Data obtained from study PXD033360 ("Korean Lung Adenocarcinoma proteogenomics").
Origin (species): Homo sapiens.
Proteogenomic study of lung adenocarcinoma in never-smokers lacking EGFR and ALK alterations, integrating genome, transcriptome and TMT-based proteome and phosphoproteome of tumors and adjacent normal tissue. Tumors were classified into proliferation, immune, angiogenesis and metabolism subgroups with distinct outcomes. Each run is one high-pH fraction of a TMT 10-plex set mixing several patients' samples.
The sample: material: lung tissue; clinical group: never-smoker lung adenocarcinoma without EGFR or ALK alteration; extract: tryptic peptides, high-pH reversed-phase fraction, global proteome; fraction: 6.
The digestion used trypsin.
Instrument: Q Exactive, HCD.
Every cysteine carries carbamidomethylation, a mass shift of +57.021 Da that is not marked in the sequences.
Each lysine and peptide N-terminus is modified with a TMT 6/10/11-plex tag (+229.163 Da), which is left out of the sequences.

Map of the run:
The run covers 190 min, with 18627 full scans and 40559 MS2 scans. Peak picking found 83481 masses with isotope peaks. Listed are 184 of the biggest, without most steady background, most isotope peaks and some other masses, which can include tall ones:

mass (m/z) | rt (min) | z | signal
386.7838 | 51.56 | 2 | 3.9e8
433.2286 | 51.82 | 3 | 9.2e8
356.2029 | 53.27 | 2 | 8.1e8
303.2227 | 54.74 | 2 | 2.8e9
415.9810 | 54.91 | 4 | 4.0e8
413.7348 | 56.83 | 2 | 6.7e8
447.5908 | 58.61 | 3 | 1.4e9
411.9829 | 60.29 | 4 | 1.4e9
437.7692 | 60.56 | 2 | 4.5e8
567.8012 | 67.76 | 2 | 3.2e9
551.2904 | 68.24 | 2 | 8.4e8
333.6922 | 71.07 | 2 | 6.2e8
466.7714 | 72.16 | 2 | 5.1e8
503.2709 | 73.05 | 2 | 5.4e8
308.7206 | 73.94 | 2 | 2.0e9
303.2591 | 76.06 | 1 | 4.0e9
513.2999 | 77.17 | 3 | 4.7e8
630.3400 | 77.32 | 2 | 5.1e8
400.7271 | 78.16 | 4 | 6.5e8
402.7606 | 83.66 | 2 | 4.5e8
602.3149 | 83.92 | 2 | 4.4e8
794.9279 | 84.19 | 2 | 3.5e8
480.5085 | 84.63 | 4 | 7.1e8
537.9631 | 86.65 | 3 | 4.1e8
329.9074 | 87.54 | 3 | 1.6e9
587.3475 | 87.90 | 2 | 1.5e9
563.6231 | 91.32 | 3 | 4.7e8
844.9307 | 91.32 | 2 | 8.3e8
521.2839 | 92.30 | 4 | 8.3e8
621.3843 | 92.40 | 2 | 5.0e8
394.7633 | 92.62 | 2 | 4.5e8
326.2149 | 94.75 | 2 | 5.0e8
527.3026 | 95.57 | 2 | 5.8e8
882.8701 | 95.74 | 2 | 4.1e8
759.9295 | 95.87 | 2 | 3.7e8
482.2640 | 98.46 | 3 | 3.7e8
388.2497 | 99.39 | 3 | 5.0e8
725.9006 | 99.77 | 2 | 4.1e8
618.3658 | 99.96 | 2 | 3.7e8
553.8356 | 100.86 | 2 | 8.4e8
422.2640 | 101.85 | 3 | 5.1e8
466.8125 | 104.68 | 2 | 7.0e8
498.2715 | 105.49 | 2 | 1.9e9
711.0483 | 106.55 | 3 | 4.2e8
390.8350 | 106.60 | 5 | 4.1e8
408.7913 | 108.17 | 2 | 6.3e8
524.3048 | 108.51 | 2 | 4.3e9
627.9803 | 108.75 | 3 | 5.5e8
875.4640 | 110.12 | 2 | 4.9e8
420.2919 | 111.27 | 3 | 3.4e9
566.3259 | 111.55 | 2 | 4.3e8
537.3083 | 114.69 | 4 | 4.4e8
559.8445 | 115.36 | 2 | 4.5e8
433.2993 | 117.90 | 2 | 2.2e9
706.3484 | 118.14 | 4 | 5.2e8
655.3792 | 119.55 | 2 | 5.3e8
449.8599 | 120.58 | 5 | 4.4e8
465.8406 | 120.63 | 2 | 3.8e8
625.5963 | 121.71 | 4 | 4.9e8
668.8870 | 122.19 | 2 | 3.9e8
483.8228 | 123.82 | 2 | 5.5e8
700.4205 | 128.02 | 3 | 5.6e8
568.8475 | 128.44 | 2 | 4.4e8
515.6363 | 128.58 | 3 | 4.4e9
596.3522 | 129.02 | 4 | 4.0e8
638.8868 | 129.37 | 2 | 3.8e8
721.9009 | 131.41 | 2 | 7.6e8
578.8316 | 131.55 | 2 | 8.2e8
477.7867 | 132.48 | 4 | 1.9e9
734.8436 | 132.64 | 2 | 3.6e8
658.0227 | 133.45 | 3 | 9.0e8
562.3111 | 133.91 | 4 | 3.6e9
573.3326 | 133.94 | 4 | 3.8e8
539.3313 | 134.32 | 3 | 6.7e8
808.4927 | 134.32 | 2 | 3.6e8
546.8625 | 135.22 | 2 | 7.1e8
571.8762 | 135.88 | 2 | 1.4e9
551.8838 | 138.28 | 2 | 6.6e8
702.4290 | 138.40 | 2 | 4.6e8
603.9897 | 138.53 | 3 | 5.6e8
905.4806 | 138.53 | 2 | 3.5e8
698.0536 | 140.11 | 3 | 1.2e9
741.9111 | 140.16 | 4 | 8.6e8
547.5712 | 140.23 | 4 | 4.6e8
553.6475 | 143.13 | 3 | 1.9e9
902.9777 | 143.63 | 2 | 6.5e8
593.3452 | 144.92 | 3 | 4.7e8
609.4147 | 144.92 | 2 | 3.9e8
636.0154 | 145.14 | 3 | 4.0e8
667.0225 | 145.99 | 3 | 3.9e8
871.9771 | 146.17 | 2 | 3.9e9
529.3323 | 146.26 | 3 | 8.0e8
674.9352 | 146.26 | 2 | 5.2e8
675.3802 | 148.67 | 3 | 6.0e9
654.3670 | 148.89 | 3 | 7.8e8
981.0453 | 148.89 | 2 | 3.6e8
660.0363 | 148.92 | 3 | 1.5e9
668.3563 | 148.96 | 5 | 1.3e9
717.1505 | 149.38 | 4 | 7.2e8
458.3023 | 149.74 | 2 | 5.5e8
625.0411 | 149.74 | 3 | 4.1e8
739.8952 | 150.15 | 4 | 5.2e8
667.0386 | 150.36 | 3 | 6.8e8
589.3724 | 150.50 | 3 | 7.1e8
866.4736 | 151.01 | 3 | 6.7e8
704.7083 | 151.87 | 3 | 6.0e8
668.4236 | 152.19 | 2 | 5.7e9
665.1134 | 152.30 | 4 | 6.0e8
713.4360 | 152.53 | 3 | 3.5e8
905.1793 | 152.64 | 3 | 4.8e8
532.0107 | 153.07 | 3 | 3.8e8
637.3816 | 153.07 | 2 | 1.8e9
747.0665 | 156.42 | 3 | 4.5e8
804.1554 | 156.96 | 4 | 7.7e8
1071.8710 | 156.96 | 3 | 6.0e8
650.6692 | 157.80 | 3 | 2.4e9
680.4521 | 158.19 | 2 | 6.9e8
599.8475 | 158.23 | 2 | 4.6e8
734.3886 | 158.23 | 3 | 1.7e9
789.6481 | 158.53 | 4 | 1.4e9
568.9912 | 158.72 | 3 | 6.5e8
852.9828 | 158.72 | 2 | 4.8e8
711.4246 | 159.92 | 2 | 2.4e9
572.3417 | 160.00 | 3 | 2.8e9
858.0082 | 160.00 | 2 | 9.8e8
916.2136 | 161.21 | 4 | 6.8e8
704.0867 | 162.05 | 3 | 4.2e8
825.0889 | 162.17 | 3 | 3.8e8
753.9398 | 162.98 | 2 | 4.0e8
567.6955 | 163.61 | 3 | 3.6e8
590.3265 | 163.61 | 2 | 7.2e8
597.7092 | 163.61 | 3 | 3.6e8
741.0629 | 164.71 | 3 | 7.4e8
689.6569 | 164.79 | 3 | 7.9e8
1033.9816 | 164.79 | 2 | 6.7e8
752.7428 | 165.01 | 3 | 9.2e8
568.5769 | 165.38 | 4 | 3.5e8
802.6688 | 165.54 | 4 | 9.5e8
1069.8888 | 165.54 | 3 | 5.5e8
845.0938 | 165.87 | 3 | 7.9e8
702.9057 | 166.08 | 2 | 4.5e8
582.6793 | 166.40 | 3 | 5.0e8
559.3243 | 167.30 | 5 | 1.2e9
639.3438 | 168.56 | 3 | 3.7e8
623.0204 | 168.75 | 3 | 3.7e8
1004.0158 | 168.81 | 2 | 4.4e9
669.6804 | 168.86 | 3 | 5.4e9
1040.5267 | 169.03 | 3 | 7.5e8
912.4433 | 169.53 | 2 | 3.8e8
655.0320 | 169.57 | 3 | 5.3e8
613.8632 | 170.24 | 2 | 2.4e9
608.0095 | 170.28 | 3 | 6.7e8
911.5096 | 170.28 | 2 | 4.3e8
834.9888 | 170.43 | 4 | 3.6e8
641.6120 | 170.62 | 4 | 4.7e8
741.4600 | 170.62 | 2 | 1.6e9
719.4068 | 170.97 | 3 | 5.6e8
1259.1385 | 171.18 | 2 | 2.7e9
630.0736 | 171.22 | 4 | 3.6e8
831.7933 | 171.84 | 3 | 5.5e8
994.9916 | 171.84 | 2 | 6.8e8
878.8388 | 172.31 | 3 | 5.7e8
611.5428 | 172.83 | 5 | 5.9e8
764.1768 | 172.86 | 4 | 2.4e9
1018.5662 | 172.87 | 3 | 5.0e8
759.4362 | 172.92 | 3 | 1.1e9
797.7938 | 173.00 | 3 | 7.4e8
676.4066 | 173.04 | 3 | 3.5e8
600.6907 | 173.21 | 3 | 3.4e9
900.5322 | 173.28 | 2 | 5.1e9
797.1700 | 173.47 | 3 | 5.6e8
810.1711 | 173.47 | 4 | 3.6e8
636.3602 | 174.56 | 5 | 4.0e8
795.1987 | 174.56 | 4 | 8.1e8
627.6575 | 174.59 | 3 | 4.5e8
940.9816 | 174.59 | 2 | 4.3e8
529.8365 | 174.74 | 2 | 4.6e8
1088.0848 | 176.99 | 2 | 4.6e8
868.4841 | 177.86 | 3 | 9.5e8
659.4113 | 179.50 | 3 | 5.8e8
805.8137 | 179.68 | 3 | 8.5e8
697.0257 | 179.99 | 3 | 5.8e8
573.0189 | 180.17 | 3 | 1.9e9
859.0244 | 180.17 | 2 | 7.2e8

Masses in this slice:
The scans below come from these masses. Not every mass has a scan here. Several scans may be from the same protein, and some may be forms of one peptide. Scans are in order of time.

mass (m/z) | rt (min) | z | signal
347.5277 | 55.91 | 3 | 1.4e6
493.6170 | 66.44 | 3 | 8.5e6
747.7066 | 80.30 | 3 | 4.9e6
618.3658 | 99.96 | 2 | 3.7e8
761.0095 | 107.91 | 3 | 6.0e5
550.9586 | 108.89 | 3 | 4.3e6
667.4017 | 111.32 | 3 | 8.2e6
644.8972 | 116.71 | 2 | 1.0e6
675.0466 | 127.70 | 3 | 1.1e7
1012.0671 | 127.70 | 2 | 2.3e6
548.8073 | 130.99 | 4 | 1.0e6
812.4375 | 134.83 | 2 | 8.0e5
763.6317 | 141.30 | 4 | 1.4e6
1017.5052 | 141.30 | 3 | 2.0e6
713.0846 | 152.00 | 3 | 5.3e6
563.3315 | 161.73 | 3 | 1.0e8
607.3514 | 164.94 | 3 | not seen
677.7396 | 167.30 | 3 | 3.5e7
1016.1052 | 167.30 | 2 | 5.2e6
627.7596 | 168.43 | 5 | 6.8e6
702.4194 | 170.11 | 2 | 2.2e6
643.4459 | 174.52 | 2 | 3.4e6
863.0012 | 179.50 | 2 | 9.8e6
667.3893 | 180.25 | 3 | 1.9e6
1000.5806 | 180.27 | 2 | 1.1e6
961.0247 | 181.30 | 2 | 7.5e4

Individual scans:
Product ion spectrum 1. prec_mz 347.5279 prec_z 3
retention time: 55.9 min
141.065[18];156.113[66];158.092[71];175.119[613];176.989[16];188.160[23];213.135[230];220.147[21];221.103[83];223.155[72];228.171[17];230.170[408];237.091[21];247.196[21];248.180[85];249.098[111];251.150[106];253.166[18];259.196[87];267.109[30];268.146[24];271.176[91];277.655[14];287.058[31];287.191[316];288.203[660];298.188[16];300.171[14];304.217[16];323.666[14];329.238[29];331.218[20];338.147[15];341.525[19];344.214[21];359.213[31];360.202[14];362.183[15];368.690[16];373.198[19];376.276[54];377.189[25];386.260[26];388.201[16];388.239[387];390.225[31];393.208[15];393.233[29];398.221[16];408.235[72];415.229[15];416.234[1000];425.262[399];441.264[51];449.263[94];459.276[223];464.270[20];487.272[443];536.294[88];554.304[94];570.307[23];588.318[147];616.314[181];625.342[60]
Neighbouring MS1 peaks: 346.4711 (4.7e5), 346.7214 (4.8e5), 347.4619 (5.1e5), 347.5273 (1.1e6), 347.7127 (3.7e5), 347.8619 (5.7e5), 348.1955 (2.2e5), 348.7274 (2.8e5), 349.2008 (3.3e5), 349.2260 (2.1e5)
Peptide matches: {"GEAEHLR": "99%"}
Protein: Testis-expressed protein 10 (TEX10, Q9NXF1)
Assigned peaks:
- 175.119: y1
- 288.203: y2
- 425.262: y3
- 213.135: y3^2
- 554.304: y4
- 277.655: y4^2
- 625.342: y5
- 287.191: b1
- 416.234: b2
- 487.272: b3
- 616.314: b4
- 377.189: b5^2
- 158.092: y1-NH3
- 271.176: y2-NH3
- 408.235: y3-NH3
- 536.294: y4-H2O
- 368.690: y6-H2O^2
- 398.221: b2-H2O
- 259.196: a1
- 388.239: a2
- 459.276: a3
- 588.318: a4
- 341.525: prec-H2O^3
- 223.155: int HL-CO
- 249.098: int EH-H2O
- 251.150: int HL
- 267.109: int EH
- 338.147: int AEH
- 230.170: tag ion

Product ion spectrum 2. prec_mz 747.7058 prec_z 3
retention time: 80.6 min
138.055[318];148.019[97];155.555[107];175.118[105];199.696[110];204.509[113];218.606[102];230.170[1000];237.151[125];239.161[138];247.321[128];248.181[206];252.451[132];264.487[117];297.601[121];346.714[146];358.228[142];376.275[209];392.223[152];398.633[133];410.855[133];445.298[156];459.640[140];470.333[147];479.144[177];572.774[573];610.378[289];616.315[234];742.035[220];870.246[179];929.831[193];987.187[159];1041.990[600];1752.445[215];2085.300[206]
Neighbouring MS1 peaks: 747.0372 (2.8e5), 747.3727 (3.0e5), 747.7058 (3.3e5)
Peptide matches: none found

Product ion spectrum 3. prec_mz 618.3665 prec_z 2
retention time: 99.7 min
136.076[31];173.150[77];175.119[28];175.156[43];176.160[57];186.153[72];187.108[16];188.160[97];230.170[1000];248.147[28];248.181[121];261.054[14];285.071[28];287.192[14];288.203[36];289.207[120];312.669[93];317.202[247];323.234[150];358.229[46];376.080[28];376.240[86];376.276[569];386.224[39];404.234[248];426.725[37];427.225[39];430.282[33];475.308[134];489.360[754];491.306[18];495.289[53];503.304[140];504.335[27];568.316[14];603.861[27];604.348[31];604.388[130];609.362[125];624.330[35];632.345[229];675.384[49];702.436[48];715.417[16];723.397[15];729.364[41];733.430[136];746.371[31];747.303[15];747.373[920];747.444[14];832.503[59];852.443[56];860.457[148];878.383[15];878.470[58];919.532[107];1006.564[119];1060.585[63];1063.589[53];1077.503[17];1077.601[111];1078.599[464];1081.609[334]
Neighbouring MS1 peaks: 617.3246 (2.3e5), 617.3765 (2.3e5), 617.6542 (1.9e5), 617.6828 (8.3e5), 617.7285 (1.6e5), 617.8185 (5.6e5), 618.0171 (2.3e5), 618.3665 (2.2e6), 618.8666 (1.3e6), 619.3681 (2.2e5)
Peptide matches: {"SSLDLDK": "55%"}
Protein: Nebulette (NEBL, O76041), if the peptide is right
Assigned peaks:
- 376.276: y1
- 491.306: y2
- 604.388: y3
- 832.503: y5
- 919.532: y6
- 317.202: b1
- 404.234: b2
- 632.345: b4
- 860.457: b6
- 386.224: b2-H2O
- 289.207: a1
- 376.240: a2
- 604.348: a4
- 609.362: prec-H2O^2
- 230.170: tag ion

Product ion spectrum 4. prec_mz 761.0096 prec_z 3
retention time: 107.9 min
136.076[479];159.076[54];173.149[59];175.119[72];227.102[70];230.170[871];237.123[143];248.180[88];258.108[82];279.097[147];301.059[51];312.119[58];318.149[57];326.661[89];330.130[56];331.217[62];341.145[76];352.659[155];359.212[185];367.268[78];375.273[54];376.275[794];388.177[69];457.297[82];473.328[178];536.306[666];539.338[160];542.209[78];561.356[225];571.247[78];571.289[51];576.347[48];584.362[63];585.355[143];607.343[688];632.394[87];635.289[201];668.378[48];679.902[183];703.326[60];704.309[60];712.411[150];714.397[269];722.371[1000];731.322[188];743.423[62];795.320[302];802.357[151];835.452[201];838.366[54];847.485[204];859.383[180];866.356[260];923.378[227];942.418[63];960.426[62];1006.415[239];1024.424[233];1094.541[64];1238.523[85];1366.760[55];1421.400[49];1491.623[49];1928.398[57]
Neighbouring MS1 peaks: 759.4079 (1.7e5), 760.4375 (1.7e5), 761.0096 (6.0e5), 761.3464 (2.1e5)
Peptide matches: {"EM[+15.9949]ECAGTYDGSIDACK": "99%"}
Protein: Complement factor I (CFI, P05156)
Assigned peaks:
- 376.275: y1
- 536.306: y2
- 607.343: y3
- 722.371: y4
- 835.452: y5
- 1094.541: y8
- 359.212: b1
- 635.289: b3
- 795.320: b4
- 866.356: b5
- 923.378: b6
- 1024.424: b7
- 571.289: b3-CH4SO
- 731.322: b4-CH4SO
- 802.357: b5-CH4SO
- 859.383: b6-CH4SO
- 960.426: b7-CH4SO
- 1006.415: b7-H2O
- 1238.523: b9-CH4SO
- 331.217: a1
- 838.366: a5
- 159.076: int GT
- 279.097: int YD
- 136.076: imm Y
- 230.170: tag ion

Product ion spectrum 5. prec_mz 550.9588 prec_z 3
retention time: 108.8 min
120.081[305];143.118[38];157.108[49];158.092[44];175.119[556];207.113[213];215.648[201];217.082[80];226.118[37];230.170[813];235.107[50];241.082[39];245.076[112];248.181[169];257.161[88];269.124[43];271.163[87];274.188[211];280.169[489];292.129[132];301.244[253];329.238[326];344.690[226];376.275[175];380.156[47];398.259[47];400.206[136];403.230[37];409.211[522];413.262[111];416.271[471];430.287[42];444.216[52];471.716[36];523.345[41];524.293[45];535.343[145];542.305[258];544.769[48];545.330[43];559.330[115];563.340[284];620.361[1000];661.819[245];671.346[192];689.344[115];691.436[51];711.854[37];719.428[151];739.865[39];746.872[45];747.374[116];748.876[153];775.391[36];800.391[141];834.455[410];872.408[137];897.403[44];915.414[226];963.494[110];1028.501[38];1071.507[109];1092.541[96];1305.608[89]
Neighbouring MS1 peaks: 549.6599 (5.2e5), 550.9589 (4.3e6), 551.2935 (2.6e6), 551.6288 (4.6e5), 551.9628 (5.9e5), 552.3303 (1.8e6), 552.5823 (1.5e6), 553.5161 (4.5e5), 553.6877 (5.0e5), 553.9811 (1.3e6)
Peptide matches: {"VSFGVDEEERVR": "99%"}
Protein: MICOS complex subunit MIC25 (CHCHD6, Q9BRQ6)
Assigned peaks:
- 175.119: y1
- 274.188: y2
- 430.287: y3
- 215.648: y3^2
- 559.330: y4
- 280.169: y4^2
- 344.690: y5^2
- 409.211: y6^2
- 544.769: y9^2
- 661.819: y11^2
- 329.238: b1
- 416.271: b2
- 563.340: b3
- 620.361: b4
- 719.428: b5
- 834.455: b6
- 963.494: b7
- 1092.541: b8
- 689.344: b10^2
- 157.108: y1-H2O
- 158.092: y1-NH3
- 257.161: y2-NH3
- 413.262: y3-NH3
- 542.305: y4-NH3
- 271.163: y4-H2O^2
- 671.346: y5-NH3
- 800.391: y6-NH3
- 400.206: y6-H2O^2
- 915.414: y7-NH3
- 1071.507: y9-NH3
- 1305.608: y11-NH3
- 398.259: b2-H2O
- 545.330: b3-H2O
- 301.244: a1
- 535.343: a3
- 691.436: a5
- 207.113: int SF-CO
- 217.082: int DE-CO
- 235.107: int SF
- 245.076: int DE
- 292.129: int SFG
- 120.081: imm F
- 230.170: tag ion

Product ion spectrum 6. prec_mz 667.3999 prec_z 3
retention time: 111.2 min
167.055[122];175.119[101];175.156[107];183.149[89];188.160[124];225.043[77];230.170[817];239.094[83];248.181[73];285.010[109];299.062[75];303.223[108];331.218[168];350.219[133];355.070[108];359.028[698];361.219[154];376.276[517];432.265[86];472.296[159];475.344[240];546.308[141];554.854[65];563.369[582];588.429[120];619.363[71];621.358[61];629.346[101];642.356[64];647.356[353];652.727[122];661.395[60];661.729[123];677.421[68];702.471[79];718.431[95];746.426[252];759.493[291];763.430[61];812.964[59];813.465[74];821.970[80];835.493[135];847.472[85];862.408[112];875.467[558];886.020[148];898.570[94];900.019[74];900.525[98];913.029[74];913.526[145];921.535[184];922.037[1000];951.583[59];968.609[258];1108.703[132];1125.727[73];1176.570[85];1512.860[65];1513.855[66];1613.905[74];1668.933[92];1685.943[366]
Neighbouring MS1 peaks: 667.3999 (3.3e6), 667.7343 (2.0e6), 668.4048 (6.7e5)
Peptide matches: {"TTNTVEPLRGNLVK": "99%"}
Protein: Lymphocyte antigen 6D (LY6D, Q14210)
Assigned peaks:
- 376.276: y1
- 475.344: y2
- 588.429: y3
- 702.471: y4
- 759.493: y5
- 1125.727: y8
- 563.369: y8^2
- 677.421: y10^2
- 835.493: y13^2
- 331.218: b1
- 432.265: b2
- 546.308: b3
- 647.356: b4
- 746.426: b5
- 875.467: b6
- 621.358: b9^2
- 763.430: b12^2
- 812.964: b13^2
- 898.570: y6-NH3
- 1108.703: y8-NH3
- 554.854: y8-NH3^2
- 629.346: b4-H2O
- 303.223: a1
- 619.363: a4
- 718.431: a5
- 847.472: a6
- 661.395: prec-H2O^3
- 661.729: prec-NH3^3
- 230.170: tag ion
- 813.465: b13^2 iso1

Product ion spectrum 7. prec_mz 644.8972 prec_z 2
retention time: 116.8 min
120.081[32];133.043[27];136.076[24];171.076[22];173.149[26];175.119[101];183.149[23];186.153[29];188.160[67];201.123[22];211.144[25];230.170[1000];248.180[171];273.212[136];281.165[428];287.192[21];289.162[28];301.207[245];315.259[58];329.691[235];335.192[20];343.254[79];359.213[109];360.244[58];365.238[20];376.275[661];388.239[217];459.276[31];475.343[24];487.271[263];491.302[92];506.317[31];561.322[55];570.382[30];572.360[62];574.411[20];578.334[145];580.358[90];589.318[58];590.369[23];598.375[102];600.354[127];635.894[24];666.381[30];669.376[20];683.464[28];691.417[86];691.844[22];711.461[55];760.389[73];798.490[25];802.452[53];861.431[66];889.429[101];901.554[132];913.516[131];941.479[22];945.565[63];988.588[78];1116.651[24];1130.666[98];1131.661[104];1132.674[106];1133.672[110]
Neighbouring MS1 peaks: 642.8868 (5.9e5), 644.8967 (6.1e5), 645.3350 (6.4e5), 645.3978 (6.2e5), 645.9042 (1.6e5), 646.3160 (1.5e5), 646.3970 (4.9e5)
Peptide matches: {"ASPLLSDK": "99%"}
Protein: Dedicator of cytokinesis protein 4 (DOCK4, Q8N1I0)
Assigned peaks:
- 376.275: y1
- 491.302: y2
- 578.334: y3
- 691.417: y4
- 901.554: y6
- 988.588: y7
- 301.207: b1
- 388.239: b2
- 598.375: b4
- 711.461: b5
- 798.490: b6
- 913.516: b7
- 273.212: a1
- 360.244: a2
- 570.382: a4
- 683.464: a5
- 635.894: prec-H2O^2
- 230.170: tag ion
Probable second peptide in the scan: EQICEVEEGDKPDVDK (4+), giving b2 487.271, y3 590.369, b3 600.354, b4 760.389, y5 802.452, b5 889.429

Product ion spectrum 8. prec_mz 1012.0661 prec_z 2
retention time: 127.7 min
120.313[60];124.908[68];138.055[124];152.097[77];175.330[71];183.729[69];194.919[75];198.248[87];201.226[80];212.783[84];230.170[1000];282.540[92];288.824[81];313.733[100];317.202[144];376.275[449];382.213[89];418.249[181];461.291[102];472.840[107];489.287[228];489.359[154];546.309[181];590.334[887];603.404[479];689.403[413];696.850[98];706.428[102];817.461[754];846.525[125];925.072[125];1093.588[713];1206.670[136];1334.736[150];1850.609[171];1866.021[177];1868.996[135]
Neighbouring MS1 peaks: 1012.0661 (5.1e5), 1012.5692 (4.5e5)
Peptide matches: {"STATVQICSGSVNLK": "99%"}
Protein: Protein odr-4 homolog (ODR4, Q5SWX8)
Assigned peaks:
- 376.275: y1
- 489.359: y2
- 603.404: y3
- 846.525: y6
- 1093.588: y8
- 1206.670: y9
- 1334.736: y10
- 317.202: b1
- 418.249: b2
- 489.287: b3
- 590.334: b4
- 689.403: b5
- 817.461: b6
- 461.291: a3
- 230.170: tag ion

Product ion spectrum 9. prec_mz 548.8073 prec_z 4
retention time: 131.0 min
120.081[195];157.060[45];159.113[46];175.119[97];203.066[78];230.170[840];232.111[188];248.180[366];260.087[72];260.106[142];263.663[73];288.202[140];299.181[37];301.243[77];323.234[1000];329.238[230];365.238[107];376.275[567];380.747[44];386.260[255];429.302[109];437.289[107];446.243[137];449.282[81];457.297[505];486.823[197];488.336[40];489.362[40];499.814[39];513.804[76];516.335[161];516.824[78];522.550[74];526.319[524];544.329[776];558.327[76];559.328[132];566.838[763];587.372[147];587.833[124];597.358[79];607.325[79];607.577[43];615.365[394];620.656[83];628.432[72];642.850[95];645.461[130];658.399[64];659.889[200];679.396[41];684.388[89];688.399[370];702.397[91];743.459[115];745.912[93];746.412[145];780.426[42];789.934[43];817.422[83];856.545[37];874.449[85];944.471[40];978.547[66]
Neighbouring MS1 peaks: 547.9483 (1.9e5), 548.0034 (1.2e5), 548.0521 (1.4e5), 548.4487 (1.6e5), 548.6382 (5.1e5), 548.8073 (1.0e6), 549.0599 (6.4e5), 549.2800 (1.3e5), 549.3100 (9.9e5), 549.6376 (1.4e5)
Peptide matches: {"VGASASDGSVCVLDLRK": "99%"}
Protein: F-box-like/WD repeat-containing protein TBL1XR1 (TBL1XR1, Q9BZK7) (or a close relative)
Assigned peaks:
- 376.275: y1
- 645.461: y3
- 323.234: y3^2
- 380.747: y4^2
- 437.289: y5^2
- 486.823: y6^2
- 566.838: y7^2
- 659.889: y9^2
- 688.399: y10^2
- 745.912: y11^2
- 329.238: b1
- 386.260: b2
- 457.297: b3
- 544.329: b4
- 615.365: b5
- 702.397: b6
- 817.422: b7
- 874.449: b8
- 628.432: y3-NH3
- 743.459: y4-NH3
- 856.545: y5-NH3
- 558.327: y7-NH3^2
- 679.396: y10-H2O^2
- 780.426: y12-H2O^2
- 526.319: b4-H2O
- 597.358: b5-H2O
- 684.388: b6-H2O
- 301.243: a1
- 429.302: a3
- 516.335: a4
- 587.372: a5
- 203.066: int SD
- 232.111: int VC-CO
- 260.087: int SDG
- 260.106: int VC
- 230.170: tag ion
- 746.412: y11^2 iso1

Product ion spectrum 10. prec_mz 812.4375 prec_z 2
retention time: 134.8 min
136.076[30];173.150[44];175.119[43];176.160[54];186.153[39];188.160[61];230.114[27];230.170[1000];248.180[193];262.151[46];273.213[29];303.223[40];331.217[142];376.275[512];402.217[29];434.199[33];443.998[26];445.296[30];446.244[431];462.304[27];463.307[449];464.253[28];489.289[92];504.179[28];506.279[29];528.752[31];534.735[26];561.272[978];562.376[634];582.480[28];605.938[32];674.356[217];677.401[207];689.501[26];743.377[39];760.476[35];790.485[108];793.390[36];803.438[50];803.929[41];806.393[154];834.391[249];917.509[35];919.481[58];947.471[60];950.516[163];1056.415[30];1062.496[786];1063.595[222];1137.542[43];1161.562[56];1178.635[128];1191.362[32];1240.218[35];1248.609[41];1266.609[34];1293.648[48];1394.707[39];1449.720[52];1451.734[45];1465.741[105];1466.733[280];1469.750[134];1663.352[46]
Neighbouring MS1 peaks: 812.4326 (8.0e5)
Peptide matches: {"TDDLCLDVSK": "99%"}
Protein: Polypeptide N-acetylgalactosaminyltransferase 1 (GALNT1, Q10472)
Assigned peaks:
- 376.275: y1
- 463.307: y2
- 562.376: y3
- 677.401: y4
- 790.485: y5
- 950.516: y6
- 1063.595: y7
- 1178.635: y8
- 1293.648: y9
- 331.217: b1
- 446.244: b2
- 561.272: b3
- 674.356: b4
- 834.391: b5
- 947.471: b6
- 1062.496: b7
- 1161.562: b8
- 445.296: y2-H2O
- 303.223: a1
- 806.393: a5
- 919.481: a6
- 803.438: prec-H2O^2
- 803.929: prec-NH3^2
- 504.179: int DDLC
- 230.170: tag ion

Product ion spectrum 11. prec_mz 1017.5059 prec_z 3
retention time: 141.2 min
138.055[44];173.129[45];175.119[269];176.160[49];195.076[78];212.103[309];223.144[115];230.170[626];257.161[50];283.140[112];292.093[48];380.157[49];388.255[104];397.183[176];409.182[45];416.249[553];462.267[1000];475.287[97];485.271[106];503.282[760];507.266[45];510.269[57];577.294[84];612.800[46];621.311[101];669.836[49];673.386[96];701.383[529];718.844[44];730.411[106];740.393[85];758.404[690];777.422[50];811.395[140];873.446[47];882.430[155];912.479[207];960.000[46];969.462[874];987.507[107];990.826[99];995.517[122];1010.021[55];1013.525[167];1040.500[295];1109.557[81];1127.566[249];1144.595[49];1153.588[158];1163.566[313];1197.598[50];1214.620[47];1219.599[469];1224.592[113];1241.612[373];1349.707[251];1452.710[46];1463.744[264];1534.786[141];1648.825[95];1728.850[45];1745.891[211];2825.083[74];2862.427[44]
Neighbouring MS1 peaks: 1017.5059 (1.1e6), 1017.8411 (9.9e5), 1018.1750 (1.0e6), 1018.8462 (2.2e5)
Peptide matches: {"WSPTGPGTNNPNANLM[+15.9949]LASASFDSTVR": "90%"}
Protein: F-box-like/WD repeat-containing protein TBL1XR1 (TBL1XR1, Q9BZK7)
Assigned peaks:
- 175.119: y1
- 462.267: y4
- 577.294: y5
- 811.395: y7
- 882.430: y8
- 969.462: y9
- 1040.500: y10
- 1153.588: y11
- 416.249: b1
- 503.282: b2
- 701.383: b4
- 758.404: b5
- 912.479: b7
- 1013.525: b8
- 1127.566: b9
- 1241.612: b10
- 1452.710: b12
- 257.161: y2-NH3
- 1349.707: y13-CH4SO
- 1463.744: y14-CH4SO
- 1534.786: y15-CH4SO
- 1648.825: y16-CH4SO
- 1745.891: y17-CH4SO
- 485.271: b2-H2O
- 740.393: b5-H2O
- 995.517: b8-H2O
- 1109.557: b9-H2O
- 1224.592: b10-NH3
- 388.255: a1
- 475.287: a2
- 673.386: a4
- 730.411: a5
- 212.103: int NP
- 283.140: int PNA
- 397.183: int NPNA
- 510.269: int PNANL
- 230.170: tag ion

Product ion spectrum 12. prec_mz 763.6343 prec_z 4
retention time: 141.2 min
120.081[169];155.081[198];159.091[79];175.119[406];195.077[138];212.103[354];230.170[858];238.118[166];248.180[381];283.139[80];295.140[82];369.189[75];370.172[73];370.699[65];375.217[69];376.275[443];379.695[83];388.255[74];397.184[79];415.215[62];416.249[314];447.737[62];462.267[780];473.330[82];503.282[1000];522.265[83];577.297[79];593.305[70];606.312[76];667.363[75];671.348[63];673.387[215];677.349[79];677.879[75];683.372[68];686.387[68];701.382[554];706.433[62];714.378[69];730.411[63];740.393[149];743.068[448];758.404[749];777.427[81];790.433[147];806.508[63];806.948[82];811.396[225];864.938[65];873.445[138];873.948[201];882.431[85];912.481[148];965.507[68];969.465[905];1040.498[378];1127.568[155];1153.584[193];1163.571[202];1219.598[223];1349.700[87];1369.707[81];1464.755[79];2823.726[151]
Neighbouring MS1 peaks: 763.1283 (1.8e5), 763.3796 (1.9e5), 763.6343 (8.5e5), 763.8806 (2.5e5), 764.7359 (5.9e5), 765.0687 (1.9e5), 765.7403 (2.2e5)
Peptide matches: {"WSPTGPGTNNPNANLM[+15.9949]LASASFDSTVR with an M+1 precursor": "65%", "WSPTGPGTNNP[+15.9949]NANLMLASASFDSTVR with an M+1 precursor": "10%"}
The fragments leave the site open.
Protein: F-box-like/WD repeat-containing protein TBL1XR1 (TBL1XR1, Q9BZK7), if the peptide is right
Assigned peaks, taking the likeliest candidate:
- 175.119: y1
- 462.267: y4
- 577.297: y5
- 811.396: y7
- 882.431: y8
- 969.465: y9
- 1040.498: y10
- 1153.584: y11
- 416.249: b1
- 503.282: b2
- 701.382: b4
- 758.404: b5
- 912.481: b7
- 1127.568: b9
- 1349.700: y13-CH4SO
- 683.372: b4-H2O
- 740.393: b5-H2O
- 388.255: a1
- 673.387: a4
- 730.411: a5
- 155.081: int GP
- 212.103: int NP
- 283.139: int PNA
- 370.172: int PGTN
- 397.184: int NPNA
- 120.081: imm F
- 159.091: imm W
- 230.170: tag ion

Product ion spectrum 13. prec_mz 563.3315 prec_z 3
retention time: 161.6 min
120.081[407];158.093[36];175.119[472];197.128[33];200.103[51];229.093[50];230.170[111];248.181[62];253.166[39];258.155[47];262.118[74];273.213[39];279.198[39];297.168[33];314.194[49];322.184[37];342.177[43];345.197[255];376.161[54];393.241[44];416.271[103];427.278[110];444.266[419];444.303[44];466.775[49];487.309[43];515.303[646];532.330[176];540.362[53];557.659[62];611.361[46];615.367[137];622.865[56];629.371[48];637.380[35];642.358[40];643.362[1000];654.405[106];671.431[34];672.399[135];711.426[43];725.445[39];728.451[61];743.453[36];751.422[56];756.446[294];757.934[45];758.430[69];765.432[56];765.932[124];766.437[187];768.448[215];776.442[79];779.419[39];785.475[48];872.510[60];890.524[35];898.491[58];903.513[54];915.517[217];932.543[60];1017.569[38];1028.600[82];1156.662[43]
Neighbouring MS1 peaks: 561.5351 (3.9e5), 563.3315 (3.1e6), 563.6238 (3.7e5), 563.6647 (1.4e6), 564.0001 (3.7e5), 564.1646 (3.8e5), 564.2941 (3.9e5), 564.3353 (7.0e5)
Peptide matches: {"DVAQIFNNILRR": "99%"}
Protein: Calcium-binding protein 39 (CAB39, Q9Y376)
Assigned peaks:
- 175.119: y1
- 444.303: y3
- 279.198: y4^2
- 671.431: y5
- 785.475: y6
- 393.241: y6^2
- 932.543: y7
- 466.775: y7^2
- 622.865: y10^2
- 672.399: y11^2
- 345.197: b1
- 444.266: b2
- 515.303: b3
- 643.362: b4
- 756.446: b5
- 903.513: b6
- 158.093: y1-NH3
- 314.194: y2-NH3
- 427.278: y3-NH3
- 540.362: y4-NH3
- 654.405: y5-NH3
- 768.448: y6-NH3
- 915.517: y7-NH3
- 1028.600: y8-NH3
- 1156.662: y9-NH3
- 416.271: a2
- 487.309: a3
- 615.367: a4
- 728.451: a5
- 557.659: prec-NH3^3
- 200.103: int AQ
- 229.093: int NN
- 262.118: int FN
- 342.177: int NNI
- 376.161: int FNN
- 120.081: imm F
- 230.170: tag ion

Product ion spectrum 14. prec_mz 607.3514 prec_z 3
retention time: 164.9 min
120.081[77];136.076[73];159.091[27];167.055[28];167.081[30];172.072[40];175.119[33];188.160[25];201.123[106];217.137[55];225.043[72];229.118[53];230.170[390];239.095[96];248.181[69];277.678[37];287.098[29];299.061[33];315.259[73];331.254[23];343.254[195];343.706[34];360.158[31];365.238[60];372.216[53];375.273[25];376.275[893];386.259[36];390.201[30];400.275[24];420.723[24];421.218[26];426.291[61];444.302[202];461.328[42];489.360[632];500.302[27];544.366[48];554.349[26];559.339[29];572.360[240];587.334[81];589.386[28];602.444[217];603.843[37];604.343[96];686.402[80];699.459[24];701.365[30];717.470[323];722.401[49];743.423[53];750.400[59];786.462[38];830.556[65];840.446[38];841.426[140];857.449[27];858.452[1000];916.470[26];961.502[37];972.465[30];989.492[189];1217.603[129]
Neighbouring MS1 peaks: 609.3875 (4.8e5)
Peptide matches: {"LTQNGDMLDLLK with an M+1 precursor": "99%"}
Protein: Dedicator of cytokinesis protein 4 (DOCK4, Q8N1I0)
Assigned peaks:
- 376.275: y1
- 489.360: y2
- 602.444: y3
- 717.470: y4
- 830.556: y5
- 343.254: b1
- 444.302: b2
- 572.360: b3
- 686.402: b4
- 743.423: b5
- 858.452: b6
- 989.492: b7
- 1217.603: b9
- 699.459: y4-H2O
- 426.291: b2-H2O
- 554.349: b3-H2O
- 840.446: b6-H2O
- 841.426: b6-NH3
- 972.465: b7-NH3
- 315.259: a1
- 544.366: a3
- 961.502: a7
- 172.072: int NG
- 201.123: int LD-CO
- 229.118: int LD
- 287.098: int NGD
- 360.158: int DML
- 230.170: tag ion

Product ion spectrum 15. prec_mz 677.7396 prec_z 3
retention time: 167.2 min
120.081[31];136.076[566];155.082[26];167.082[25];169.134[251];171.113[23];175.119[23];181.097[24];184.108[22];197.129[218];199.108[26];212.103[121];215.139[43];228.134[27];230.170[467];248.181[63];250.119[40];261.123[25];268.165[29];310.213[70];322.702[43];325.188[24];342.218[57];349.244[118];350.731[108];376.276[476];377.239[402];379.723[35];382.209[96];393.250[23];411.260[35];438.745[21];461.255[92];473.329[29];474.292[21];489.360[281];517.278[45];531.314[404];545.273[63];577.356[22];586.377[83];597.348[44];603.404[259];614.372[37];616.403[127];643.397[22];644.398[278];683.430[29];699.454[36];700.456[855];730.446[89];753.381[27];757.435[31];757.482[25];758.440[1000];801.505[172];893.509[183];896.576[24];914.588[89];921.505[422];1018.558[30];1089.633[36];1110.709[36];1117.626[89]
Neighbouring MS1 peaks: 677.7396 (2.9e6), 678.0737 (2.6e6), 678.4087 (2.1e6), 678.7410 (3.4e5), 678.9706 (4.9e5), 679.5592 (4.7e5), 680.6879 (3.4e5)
Peptide matches: {"FPGINYPVLTPNLK": "99%"}
Protein: Hydroxymethylglutaryl-CoA lyase, mitochondrial (HMGCL, P35914)
Assigned peaks:
- 376.276: y1
- 489.360: y2
- 603.404: y3
- 700.456: y4
- 350.731: y4^2
- 801.505: y5
- 914.588: y6
- 1110.709: y8
- 377.239: b1
- 474.292: b2
- 531.314: b3
- 644.398: b4
- 758.440: b5
- 921.505: b6
- 1018.558: b7
- 1117.626: b8
- 586.377: y3-NH3
- 683.430: y4-NH3
- 342.218: y4-NH3^2
- 896.576: y6-H2O
- 349.244: a1
- 616.403: a4
- 730.446: a5
- 893.509: a6
- 1089.633: a8
- 155.082: int PG
- 169.134: int PV-CO
- 171.113: int GI
- 181.097: int TP-H2O
- 184.108: int PN-CO
- 197.129: int PV
- 199.108: int TP
- 212.103: int PN
- 215.139: int LT
- 228.134: int IN
- 261.123: int YP
- 268.165: int PGI
- 310.213: int PVL
- 325.188: int PNL
- 382.209: int PGIN
- 411.260: int PVLT
- 545.273: int PGINY
- 120.081: imm F
- 136.076: imm Y
- 230.170: tag ion

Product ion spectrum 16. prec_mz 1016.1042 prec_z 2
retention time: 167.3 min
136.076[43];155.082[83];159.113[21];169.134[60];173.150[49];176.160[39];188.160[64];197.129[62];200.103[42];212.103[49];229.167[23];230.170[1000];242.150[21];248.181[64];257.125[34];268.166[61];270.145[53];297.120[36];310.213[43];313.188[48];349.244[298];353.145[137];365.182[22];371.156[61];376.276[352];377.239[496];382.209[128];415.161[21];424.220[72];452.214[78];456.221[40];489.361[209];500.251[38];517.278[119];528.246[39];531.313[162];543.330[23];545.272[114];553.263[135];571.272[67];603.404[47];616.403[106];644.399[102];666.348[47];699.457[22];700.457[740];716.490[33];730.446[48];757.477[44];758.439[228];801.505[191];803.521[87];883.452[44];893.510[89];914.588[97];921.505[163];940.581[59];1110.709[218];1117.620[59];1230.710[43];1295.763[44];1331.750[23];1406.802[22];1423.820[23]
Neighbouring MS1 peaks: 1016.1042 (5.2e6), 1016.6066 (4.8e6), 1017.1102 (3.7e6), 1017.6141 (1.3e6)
The same neutral mass as scan 15, at another charge and at about the same time. The peaks in common include scan 15's b8, y1, y2, y3, y4, y5, y6 and y8.
Peptide matches: {"FPGINYPVLTPNLK": "99%"}
Protein: Hydroxymethylglutaryl-CoA lyase, mitochondrial (HMGCL, P35914)
Assigned peaks:
- 376.276: y1
- 489.361: y2
- 603.404: y3
- 700.457: y4
- 801.505: y5
- 914.588: y6
- 1110.709: y8
- 377.239: b1
- 531.313: b3
- 644.399: b4
- 758.439: b5
- 921.505: b6
- 1117.620: b8
- 1230.710: b9
- 1331.750: b10
- 349.244: a1
- 616.403: a4
- 730.446: a5
- 893.510: a6
- 155.082: int PG
- 169.134: int PV-CO
- 197.129: int PV
- 212.103: int PN
- 268.166: int PGI
- 310.213: int PVL
- 382.209: int PGIN
- 545.272: int PGINY
- 136.076: imm Y
- 230.170: tag ion

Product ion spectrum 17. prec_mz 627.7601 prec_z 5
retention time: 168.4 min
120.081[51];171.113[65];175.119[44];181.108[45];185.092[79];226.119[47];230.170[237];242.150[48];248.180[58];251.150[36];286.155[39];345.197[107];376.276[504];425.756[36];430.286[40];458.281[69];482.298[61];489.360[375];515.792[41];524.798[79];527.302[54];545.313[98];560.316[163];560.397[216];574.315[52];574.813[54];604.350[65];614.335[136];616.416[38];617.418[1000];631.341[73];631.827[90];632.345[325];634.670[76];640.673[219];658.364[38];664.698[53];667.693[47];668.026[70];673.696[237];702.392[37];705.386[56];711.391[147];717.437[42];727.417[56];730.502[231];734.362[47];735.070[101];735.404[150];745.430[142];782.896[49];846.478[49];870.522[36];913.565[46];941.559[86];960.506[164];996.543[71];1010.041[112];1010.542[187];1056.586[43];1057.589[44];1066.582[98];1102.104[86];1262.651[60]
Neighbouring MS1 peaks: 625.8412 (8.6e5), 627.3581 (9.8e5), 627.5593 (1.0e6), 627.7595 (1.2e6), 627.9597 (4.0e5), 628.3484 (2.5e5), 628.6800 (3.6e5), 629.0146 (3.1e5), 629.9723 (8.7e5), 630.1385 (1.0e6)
Peptide matches: {"DISSITM[+15.9949]FADYRLPQVLAHLGALK with an M+1 precursor": "75%", "DISSITMFADYRLP[+15.9949]QVLAHLGALK with an M+1 precursor": "10%"}
The fragments leave the site open.
Protein: Queuosine 5'-phosphate N-glycosylase/hydrolase (QNG1, Q5T6V5)
Assigned peaks, taking the likeliest candidate:
- 376.276: y1
- 489.360: y2
- 560.397: y3
- 617.418: y4
- 730.502: y5
- 345.197: b1
- 458.281: b2
- 545.313: b3
- 632.345: b4
- 745.430: b5
- 846.478: b6
- 527.302: b3-H2O
- 614.335: b4-H2O
- 727.417: b5-H2O
- 1262.651: b10-CH4SO
- 430.286: a2
- 604.350: a4
- 717.437: a5
- 171.113: int LG
- 226.119: int PQ
- 242.150: int LGA
- 251.150: int HL
- 120.081: imm F
- 230.170: tag ion

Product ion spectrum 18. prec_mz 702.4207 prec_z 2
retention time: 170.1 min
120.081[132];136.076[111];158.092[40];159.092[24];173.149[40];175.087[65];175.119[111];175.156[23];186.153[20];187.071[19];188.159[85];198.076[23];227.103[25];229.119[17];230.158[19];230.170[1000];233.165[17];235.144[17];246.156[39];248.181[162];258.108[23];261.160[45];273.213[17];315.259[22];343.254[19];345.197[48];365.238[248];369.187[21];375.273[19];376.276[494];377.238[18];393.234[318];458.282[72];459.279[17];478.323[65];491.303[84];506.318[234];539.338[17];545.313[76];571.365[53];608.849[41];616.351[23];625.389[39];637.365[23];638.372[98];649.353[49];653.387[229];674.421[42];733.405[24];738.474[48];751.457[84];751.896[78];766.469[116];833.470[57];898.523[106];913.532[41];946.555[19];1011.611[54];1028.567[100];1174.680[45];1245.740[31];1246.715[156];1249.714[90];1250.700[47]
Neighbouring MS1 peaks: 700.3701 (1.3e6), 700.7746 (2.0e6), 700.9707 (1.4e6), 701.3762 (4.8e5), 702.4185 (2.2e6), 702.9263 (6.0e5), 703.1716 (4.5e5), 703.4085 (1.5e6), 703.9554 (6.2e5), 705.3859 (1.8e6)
Peptide matches: {"YLFLFDK": "99%"}
Protein: Guanine nucleotide exchange factor VAV2 (VAV2, P52735)
Assigned peaks:
- 376.276: y1
- 491.303: y2
- 638.372: y3
- 751.457: y4
- 898.523: y5
- 1011.611: y6
- 393.234: b1
- 506.318: b2
- 653.387: b3
- 766.469: b4
- 913.532: b5
- 1028.567: b6
- 365.238: a1
- 478.323: a2
- 625.389: a3
- 738.474: a4
- 233.165: int LF-CO
- 261.160: int LF
- 120.081: imm F
- 136.076: imm Y
- 230.170: tag ion

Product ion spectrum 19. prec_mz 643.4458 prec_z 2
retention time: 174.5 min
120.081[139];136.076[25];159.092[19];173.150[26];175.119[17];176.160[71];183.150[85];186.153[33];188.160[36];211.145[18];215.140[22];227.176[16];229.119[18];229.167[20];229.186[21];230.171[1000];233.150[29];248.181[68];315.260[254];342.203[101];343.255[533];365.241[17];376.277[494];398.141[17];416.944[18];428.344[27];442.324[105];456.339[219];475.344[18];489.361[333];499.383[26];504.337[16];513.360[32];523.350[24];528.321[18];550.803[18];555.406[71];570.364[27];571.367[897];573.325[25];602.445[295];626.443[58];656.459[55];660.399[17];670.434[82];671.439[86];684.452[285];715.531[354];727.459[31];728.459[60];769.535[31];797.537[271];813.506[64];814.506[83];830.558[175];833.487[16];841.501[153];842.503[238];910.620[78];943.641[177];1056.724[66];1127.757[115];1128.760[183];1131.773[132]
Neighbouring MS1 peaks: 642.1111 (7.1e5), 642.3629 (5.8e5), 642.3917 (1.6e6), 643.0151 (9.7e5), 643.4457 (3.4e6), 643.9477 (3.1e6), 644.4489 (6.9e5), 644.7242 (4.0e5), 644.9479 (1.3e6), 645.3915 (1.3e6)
Peptide matches: {"LIDLLIK": "35%", "ILDILLK": "35%", "LLDILLK": "20%", "ILDLIIK": "5%"}
The I/L forms fit the peaks equally well.
Protein: Calcium-binding protein 39 (CAB39, Q9Y376) (or a close relative)
Assigned peaks, taking the likeliest candidate:
- 376.277: y1
- 489.361: y2
- 602.445: y3
- 715.531: y4
- 830.558: y5
- 943.641: y6
- 343.255: b1
- 456.339: b2
- 571.367: b3
- 684.452: b4
- 797.537: b5
- 910.620: b6
- 315.260: a1
- 428.344: a2
- 656.459: a4
- 769.535: a5
- 227.176: int LL
- 229.119: int ID
- 342.203: int IDL
- 230.171: tag ion

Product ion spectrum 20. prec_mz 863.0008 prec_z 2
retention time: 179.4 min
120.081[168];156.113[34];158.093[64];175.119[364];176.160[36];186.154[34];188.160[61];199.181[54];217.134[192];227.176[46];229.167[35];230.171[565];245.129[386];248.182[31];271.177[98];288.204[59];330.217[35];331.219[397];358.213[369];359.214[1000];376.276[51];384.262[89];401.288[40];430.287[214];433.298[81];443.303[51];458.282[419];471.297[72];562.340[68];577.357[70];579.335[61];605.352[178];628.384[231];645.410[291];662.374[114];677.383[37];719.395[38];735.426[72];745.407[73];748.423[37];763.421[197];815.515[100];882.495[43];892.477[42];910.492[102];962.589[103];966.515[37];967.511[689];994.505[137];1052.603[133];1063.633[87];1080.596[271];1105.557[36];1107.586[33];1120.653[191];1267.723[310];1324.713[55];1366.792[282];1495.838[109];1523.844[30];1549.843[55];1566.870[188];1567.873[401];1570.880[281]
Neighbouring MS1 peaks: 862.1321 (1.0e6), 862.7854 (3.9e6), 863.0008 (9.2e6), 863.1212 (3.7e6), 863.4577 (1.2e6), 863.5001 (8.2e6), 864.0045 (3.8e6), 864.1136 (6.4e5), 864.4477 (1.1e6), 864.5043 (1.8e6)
Peptide matches: {"EVFGTFGIPFLLR": "99%"}
Protein: Ubiquitin carboxyl-terminal hydrolase 7 (USP7, Q93009)
Assigned peaks:
- 175.119: y1
- 288.204: y2
- 401.288: y3
- 645.410: y5
- 815.515: y7
- 962.589: y8
- 1063.633: y9
- 1120.653: y10
- 1267.723: y11
- 1366.792: y12
- 359.214: b1
- 458.282: b2
- 605.352: b3
- 662.374: b4
- 763.421: b5
- 910.492: b6
- 967.511: b7
- 1080.596: b8
- 1324.713: b10
- 158.093: y1-NH3
- 271.177: y2-NH3
- 384.262: y3-NH3
- 628.384: y5-NH3
- 745.407: b5-H2O
- 892.477: b6-H2O
- 331.219: a1
- 430.287: a2
- 577.357: a3
- 735.426: a5
- 882.495: a6
- 1052.603: a8
- 199.181: int LL-CO
- 217.134: int PF-CO
- 227.176: int LL
- 245.129: int PF
- 358.213: int IPF
- 471.297: int IPFL
- 120.081: imm F
- 230.171: tag ion

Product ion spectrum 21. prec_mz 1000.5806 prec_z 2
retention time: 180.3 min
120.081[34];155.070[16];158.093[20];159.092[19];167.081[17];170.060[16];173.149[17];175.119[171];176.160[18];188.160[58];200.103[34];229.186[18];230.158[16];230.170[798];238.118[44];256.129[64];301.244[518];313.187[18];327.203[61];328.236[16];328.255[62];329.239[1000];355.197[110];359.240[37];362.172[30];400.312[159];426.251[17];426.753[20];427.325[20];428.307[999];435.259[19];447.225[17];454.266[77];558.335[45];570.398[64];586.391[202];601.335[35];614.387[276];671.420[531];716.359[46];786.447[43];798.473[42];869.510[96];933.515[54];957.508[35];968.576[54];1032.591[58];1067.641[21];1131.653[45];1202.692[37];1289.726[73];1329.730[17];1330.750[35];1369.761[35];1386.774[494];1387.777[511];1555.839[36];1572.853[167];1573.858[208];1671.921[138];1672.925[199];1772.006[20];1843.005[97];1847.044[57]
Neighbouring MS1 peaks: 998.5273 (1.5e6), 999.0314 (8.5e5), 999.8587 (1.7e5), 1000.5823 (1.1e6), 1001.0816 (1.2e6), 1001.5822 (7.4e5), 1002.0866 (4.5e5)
Peptide matches: {"VVWPSAVVFDLAQALR": "99%"}
Protein: Guanine nucleotide exchange factor VAV2 (VAV2, P52735)
Assigned peaks:
- 175.119: y1
- 359.240: y3
- 558.335: y5
- 671.420: y6
- 786.447: y7
- 933.515: y8
- 1032.591: y9
- 1131.653: y10
- 1202.692: y11
- 1289.726: y12
- 1386.774: y13
- 1572.853: y14
- 1671.921: y15
- 329.239: b1
- 428.307: b2
- 614.387: b3
- 798.473: b5
- 869.510: b6
- 968.576: b7
- 1067.641: b8
- 1329.730: b10
- 158.093: y1-NH3
- 1555.839: y14-NH3
- 301.244: a1
- 400.312: a2
- 586.391: a3
- 200.103: int AQ
- 238.118: int PSA-H2O
- 256.129: int PSA
- 313.187: int LAQ
- 355.197: int PSAV
- 362.172: int VFD
- 447.225: int FDLA
- 454.266: int PSAVV
- 601.335: int PSAVVF
- 120.081: imm F
- 159.092: imm W
- 230.170: tag ion
- 1387.777: y13 iso1
- 1573.858: y14 iso1
- 1672.925: y15 iso1

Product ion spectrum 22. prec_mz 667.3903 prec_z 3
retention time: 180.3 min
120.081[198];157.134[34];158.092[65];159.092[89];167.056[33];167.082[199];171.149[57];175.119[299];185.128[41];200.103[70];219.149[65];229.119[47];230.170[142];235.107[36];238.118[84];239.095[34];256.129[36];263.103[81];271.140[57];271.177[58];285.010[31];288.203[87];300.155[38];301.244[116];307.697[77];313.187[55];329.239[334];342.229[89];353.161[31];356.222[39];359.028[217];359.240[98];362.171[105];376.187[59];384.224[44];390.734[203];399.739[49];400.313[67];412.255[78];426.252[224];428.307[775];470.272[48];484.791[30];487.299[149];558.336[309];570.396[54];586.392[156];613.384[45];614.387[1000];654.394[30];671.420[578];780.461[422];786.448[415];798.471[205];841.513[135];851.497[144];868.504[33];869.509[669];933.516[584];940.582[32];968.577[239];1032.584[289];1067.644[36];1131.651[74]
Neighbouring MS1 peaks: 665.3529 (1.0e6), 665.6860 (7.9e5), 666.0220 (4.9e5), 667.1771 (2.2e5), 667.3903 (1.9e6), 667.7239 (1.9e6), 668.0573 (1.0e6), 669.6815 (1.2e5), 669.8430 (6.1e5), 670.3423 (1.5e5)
Same neutral mass as scan 21, in a different charge state and at about the same time. Shared peaks include scan 21's y1, y3, y5, y6, y7, y8, y9 and y10.
Peptide matches: {"VVWPSAVVFDLAQALR": "99%"}
Protein: Guanine nucleotide exchange factor VAV2 (VAV2, P52735)
Assigned peaks:
- 175.119: y1
- 288.203: y2
- 359.240: y3
- 487.299: y4
- 558.336: y5
- 671.420: y6
- 786.448: y7
- 933.516: y8
- 1032.584: y9
- 1131.651: y10
- 329.239: b1
- 428.307: b2
- 614.387: b3
- 798.471: b5
- 869.509: b6
- 968.577: b7
- 1067.644: b8
- 158.092: y1-NH3
- 271.177: y2-NH3
- 470.272: y4-NH3
- 654.394: y6-NH3
- 780.461: b5-H2O
- 851.497: b6-H2O
- 301.244: a1
- 400.313: a2
- 586.392: a3
- 841.513: a6
- 940.582: a7
- 157.134: int LA-CO
- 185.128: int LA
- 200.103: int AQ
- 229.119: int DL
- 235.107: int FD-CO
- 238.118: int PSA-H2O
- 256.129: int PSA
- 263.103: int FD
- 271.140: int AQA
- 300.155: int DLA
- 313.187: int LAQ
- 362.171: int VFD
- 376.187: int FDL
- 384.224: int LAQA
- 120.081: imm F
- 159.092: imm W
- 230.170: tag ion

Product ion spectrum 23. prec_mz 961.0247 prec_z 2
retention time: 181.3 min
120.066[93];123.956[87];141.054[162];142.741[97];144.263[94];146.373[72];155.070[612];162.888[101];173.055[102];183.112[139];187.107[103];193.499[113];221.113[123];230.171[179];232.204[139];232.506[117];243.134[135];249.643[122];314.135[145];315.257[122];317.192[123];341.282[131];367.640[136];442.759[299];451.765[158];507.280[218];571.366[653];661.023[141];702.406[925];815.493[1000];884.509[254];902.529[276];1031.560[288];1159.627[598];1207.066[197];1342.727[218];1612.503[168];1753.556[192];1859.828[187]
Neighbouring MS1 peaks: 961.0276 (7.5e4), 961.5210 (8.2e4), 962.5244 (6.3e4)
Peptide matches: {"LIDMLSEAGLSVIETT": "99%"}
Protein: Hydroxymethylglutaryl-CoA lyase, mitochondrial (HMGCL, P35914)
Assigned peaks:
- 120.066: y1
- 221.113: y2
- 571.366: b3
- 702.406: b4
- 815.493: b5
- 902.529: b6
- 1031.560: b7
- 1159.627: b9
- 884.509: b6-H2O
- 315.257: a1
- 187.107: int SV
- 243.134: int IE
- 230.171: tag ion

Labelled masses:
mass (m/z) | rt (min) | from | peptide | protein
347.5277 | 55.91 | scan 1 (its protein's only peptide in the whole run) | GEAEHLR | TEX10 (rests on one peptide)
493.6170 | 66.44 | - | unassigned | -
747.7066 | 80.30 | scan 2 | unassigned | -
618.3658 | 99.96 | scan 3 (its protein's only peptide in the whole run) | SSLDLDK (uncertain) | NEBL, if the peptide is right (rests on one peptide)
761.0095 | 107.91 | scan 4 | EM[+15.9949]ECAGTYDGSIDACK | CFI
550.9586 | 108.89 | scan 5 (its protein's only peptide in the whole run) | VSFGVDEEERVR | CHCHD6 (rests on one peptide)
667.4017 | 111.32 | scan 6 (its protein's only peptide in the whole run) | TTNTVEPLRGNLVK | LY6D (rests on one peptide)
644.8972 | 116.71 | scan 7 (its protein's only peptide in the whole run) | ASPLLSDK | DOCK4 (rests on one peptide)
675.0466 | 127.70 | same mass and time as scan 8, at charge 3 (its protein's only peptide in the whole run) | STATVQICSGSVNLK | ODR4 (rests on one peptide)
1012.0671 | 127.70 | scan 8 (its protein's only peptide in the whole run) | STATVQICSGSVNLK | ODR4 (rests on one peptide)
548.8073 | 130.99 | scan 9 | VGASASDGSVCVLDLRK | TBL1XR1 (or a close relative)
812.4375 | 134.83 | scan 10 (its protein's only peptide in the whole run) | TDDLCLDVSK | GALNT1 (rests on one peptide)
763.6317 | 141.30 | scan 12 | WSPTGPGTNNPNANLM[+15.9949]LASASFDSTVR with an M+1 precursor (uncertain) | TBL1XR1, if the peptide is right
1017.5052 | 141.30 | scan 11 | WSPTGPGTNNPNANLM[+15.9949]LASASFDSTVR | TBL1XR1
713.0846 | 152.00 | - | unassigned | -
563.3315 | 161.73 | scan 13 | DVAQIFNNILRR | CAB39
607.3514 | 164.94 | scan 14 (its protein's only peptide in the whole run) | LTQNGDMLDLLK with an M+1 precursor | DOCK4 (rests on one peptide)
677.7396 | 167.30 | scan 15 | FPGINYPVLTPNLK | HMGCL
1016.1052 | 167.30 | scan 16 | FPGINYPVLTPNLK | HMGCL
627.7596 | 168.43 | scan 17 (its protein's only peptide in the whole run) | DISSITM[+15.9949]FADYRLPQVLAHLGALK with an M+1 precursor (site uncertain) | QNG1 (rests on one peptide)
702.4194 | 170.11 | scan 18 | YLFLFDK | VAV2
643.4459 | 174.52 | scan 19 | LIDLLIK (I or L uncertain) | CAB39 (or a close relative)
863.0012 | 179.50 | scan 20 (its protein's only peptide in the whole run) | EVFGTFGIPFLLR | USP7 (rests on one peptide)
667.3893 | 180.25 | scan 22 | VVWPSAVVFDLAQALR | VAV2
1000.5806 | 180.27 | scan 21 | VVWPSAVVFDLAQALR | VAV2
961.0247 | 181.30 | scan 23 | LIDMLSEAGLSVIETT | HMGCL

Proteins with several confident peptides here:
- Scans 7 and 14: 2 peptides of Dedicator of cytokinesis protein 4 (DOCK4, Q8N1I0). These scans cover residues 578-589 and 1699-1706 of its 1966 residues.
- Scans 9 and 11: 2 peptides of F-box-like/WD repeat-containing protein TBL1XR1 (TBL1XR1, Q9BZK7). These scans cover residues 399-425 and 498-514 of its 514 residues. 1 of the peptides could also come from a close relative. Scan 12 may belong here too.
- Scans 13 and 19: 2 peptides of Calcium-binding protein 39 (CAB39, Q9Y376). These scans cover residues 97-108 and 291-297 of its 341 residues. 1 of the peptides could also come from a close relative.
- Scans 15, 16 and 23: 2 peptides of Hydroxymethylglutaryl-CoA lyase, mitochondrial (HMGCL, P35914). These scans cover residues 59-74 and 98-111 of its 325 residues.
- Scans 18, 21 and 22: 2 peptides of Guanine nucleotide exchange factor VAV2 (VAV2, P52735). These scans cover residues 23-38 and 426-432 of its 878 residues.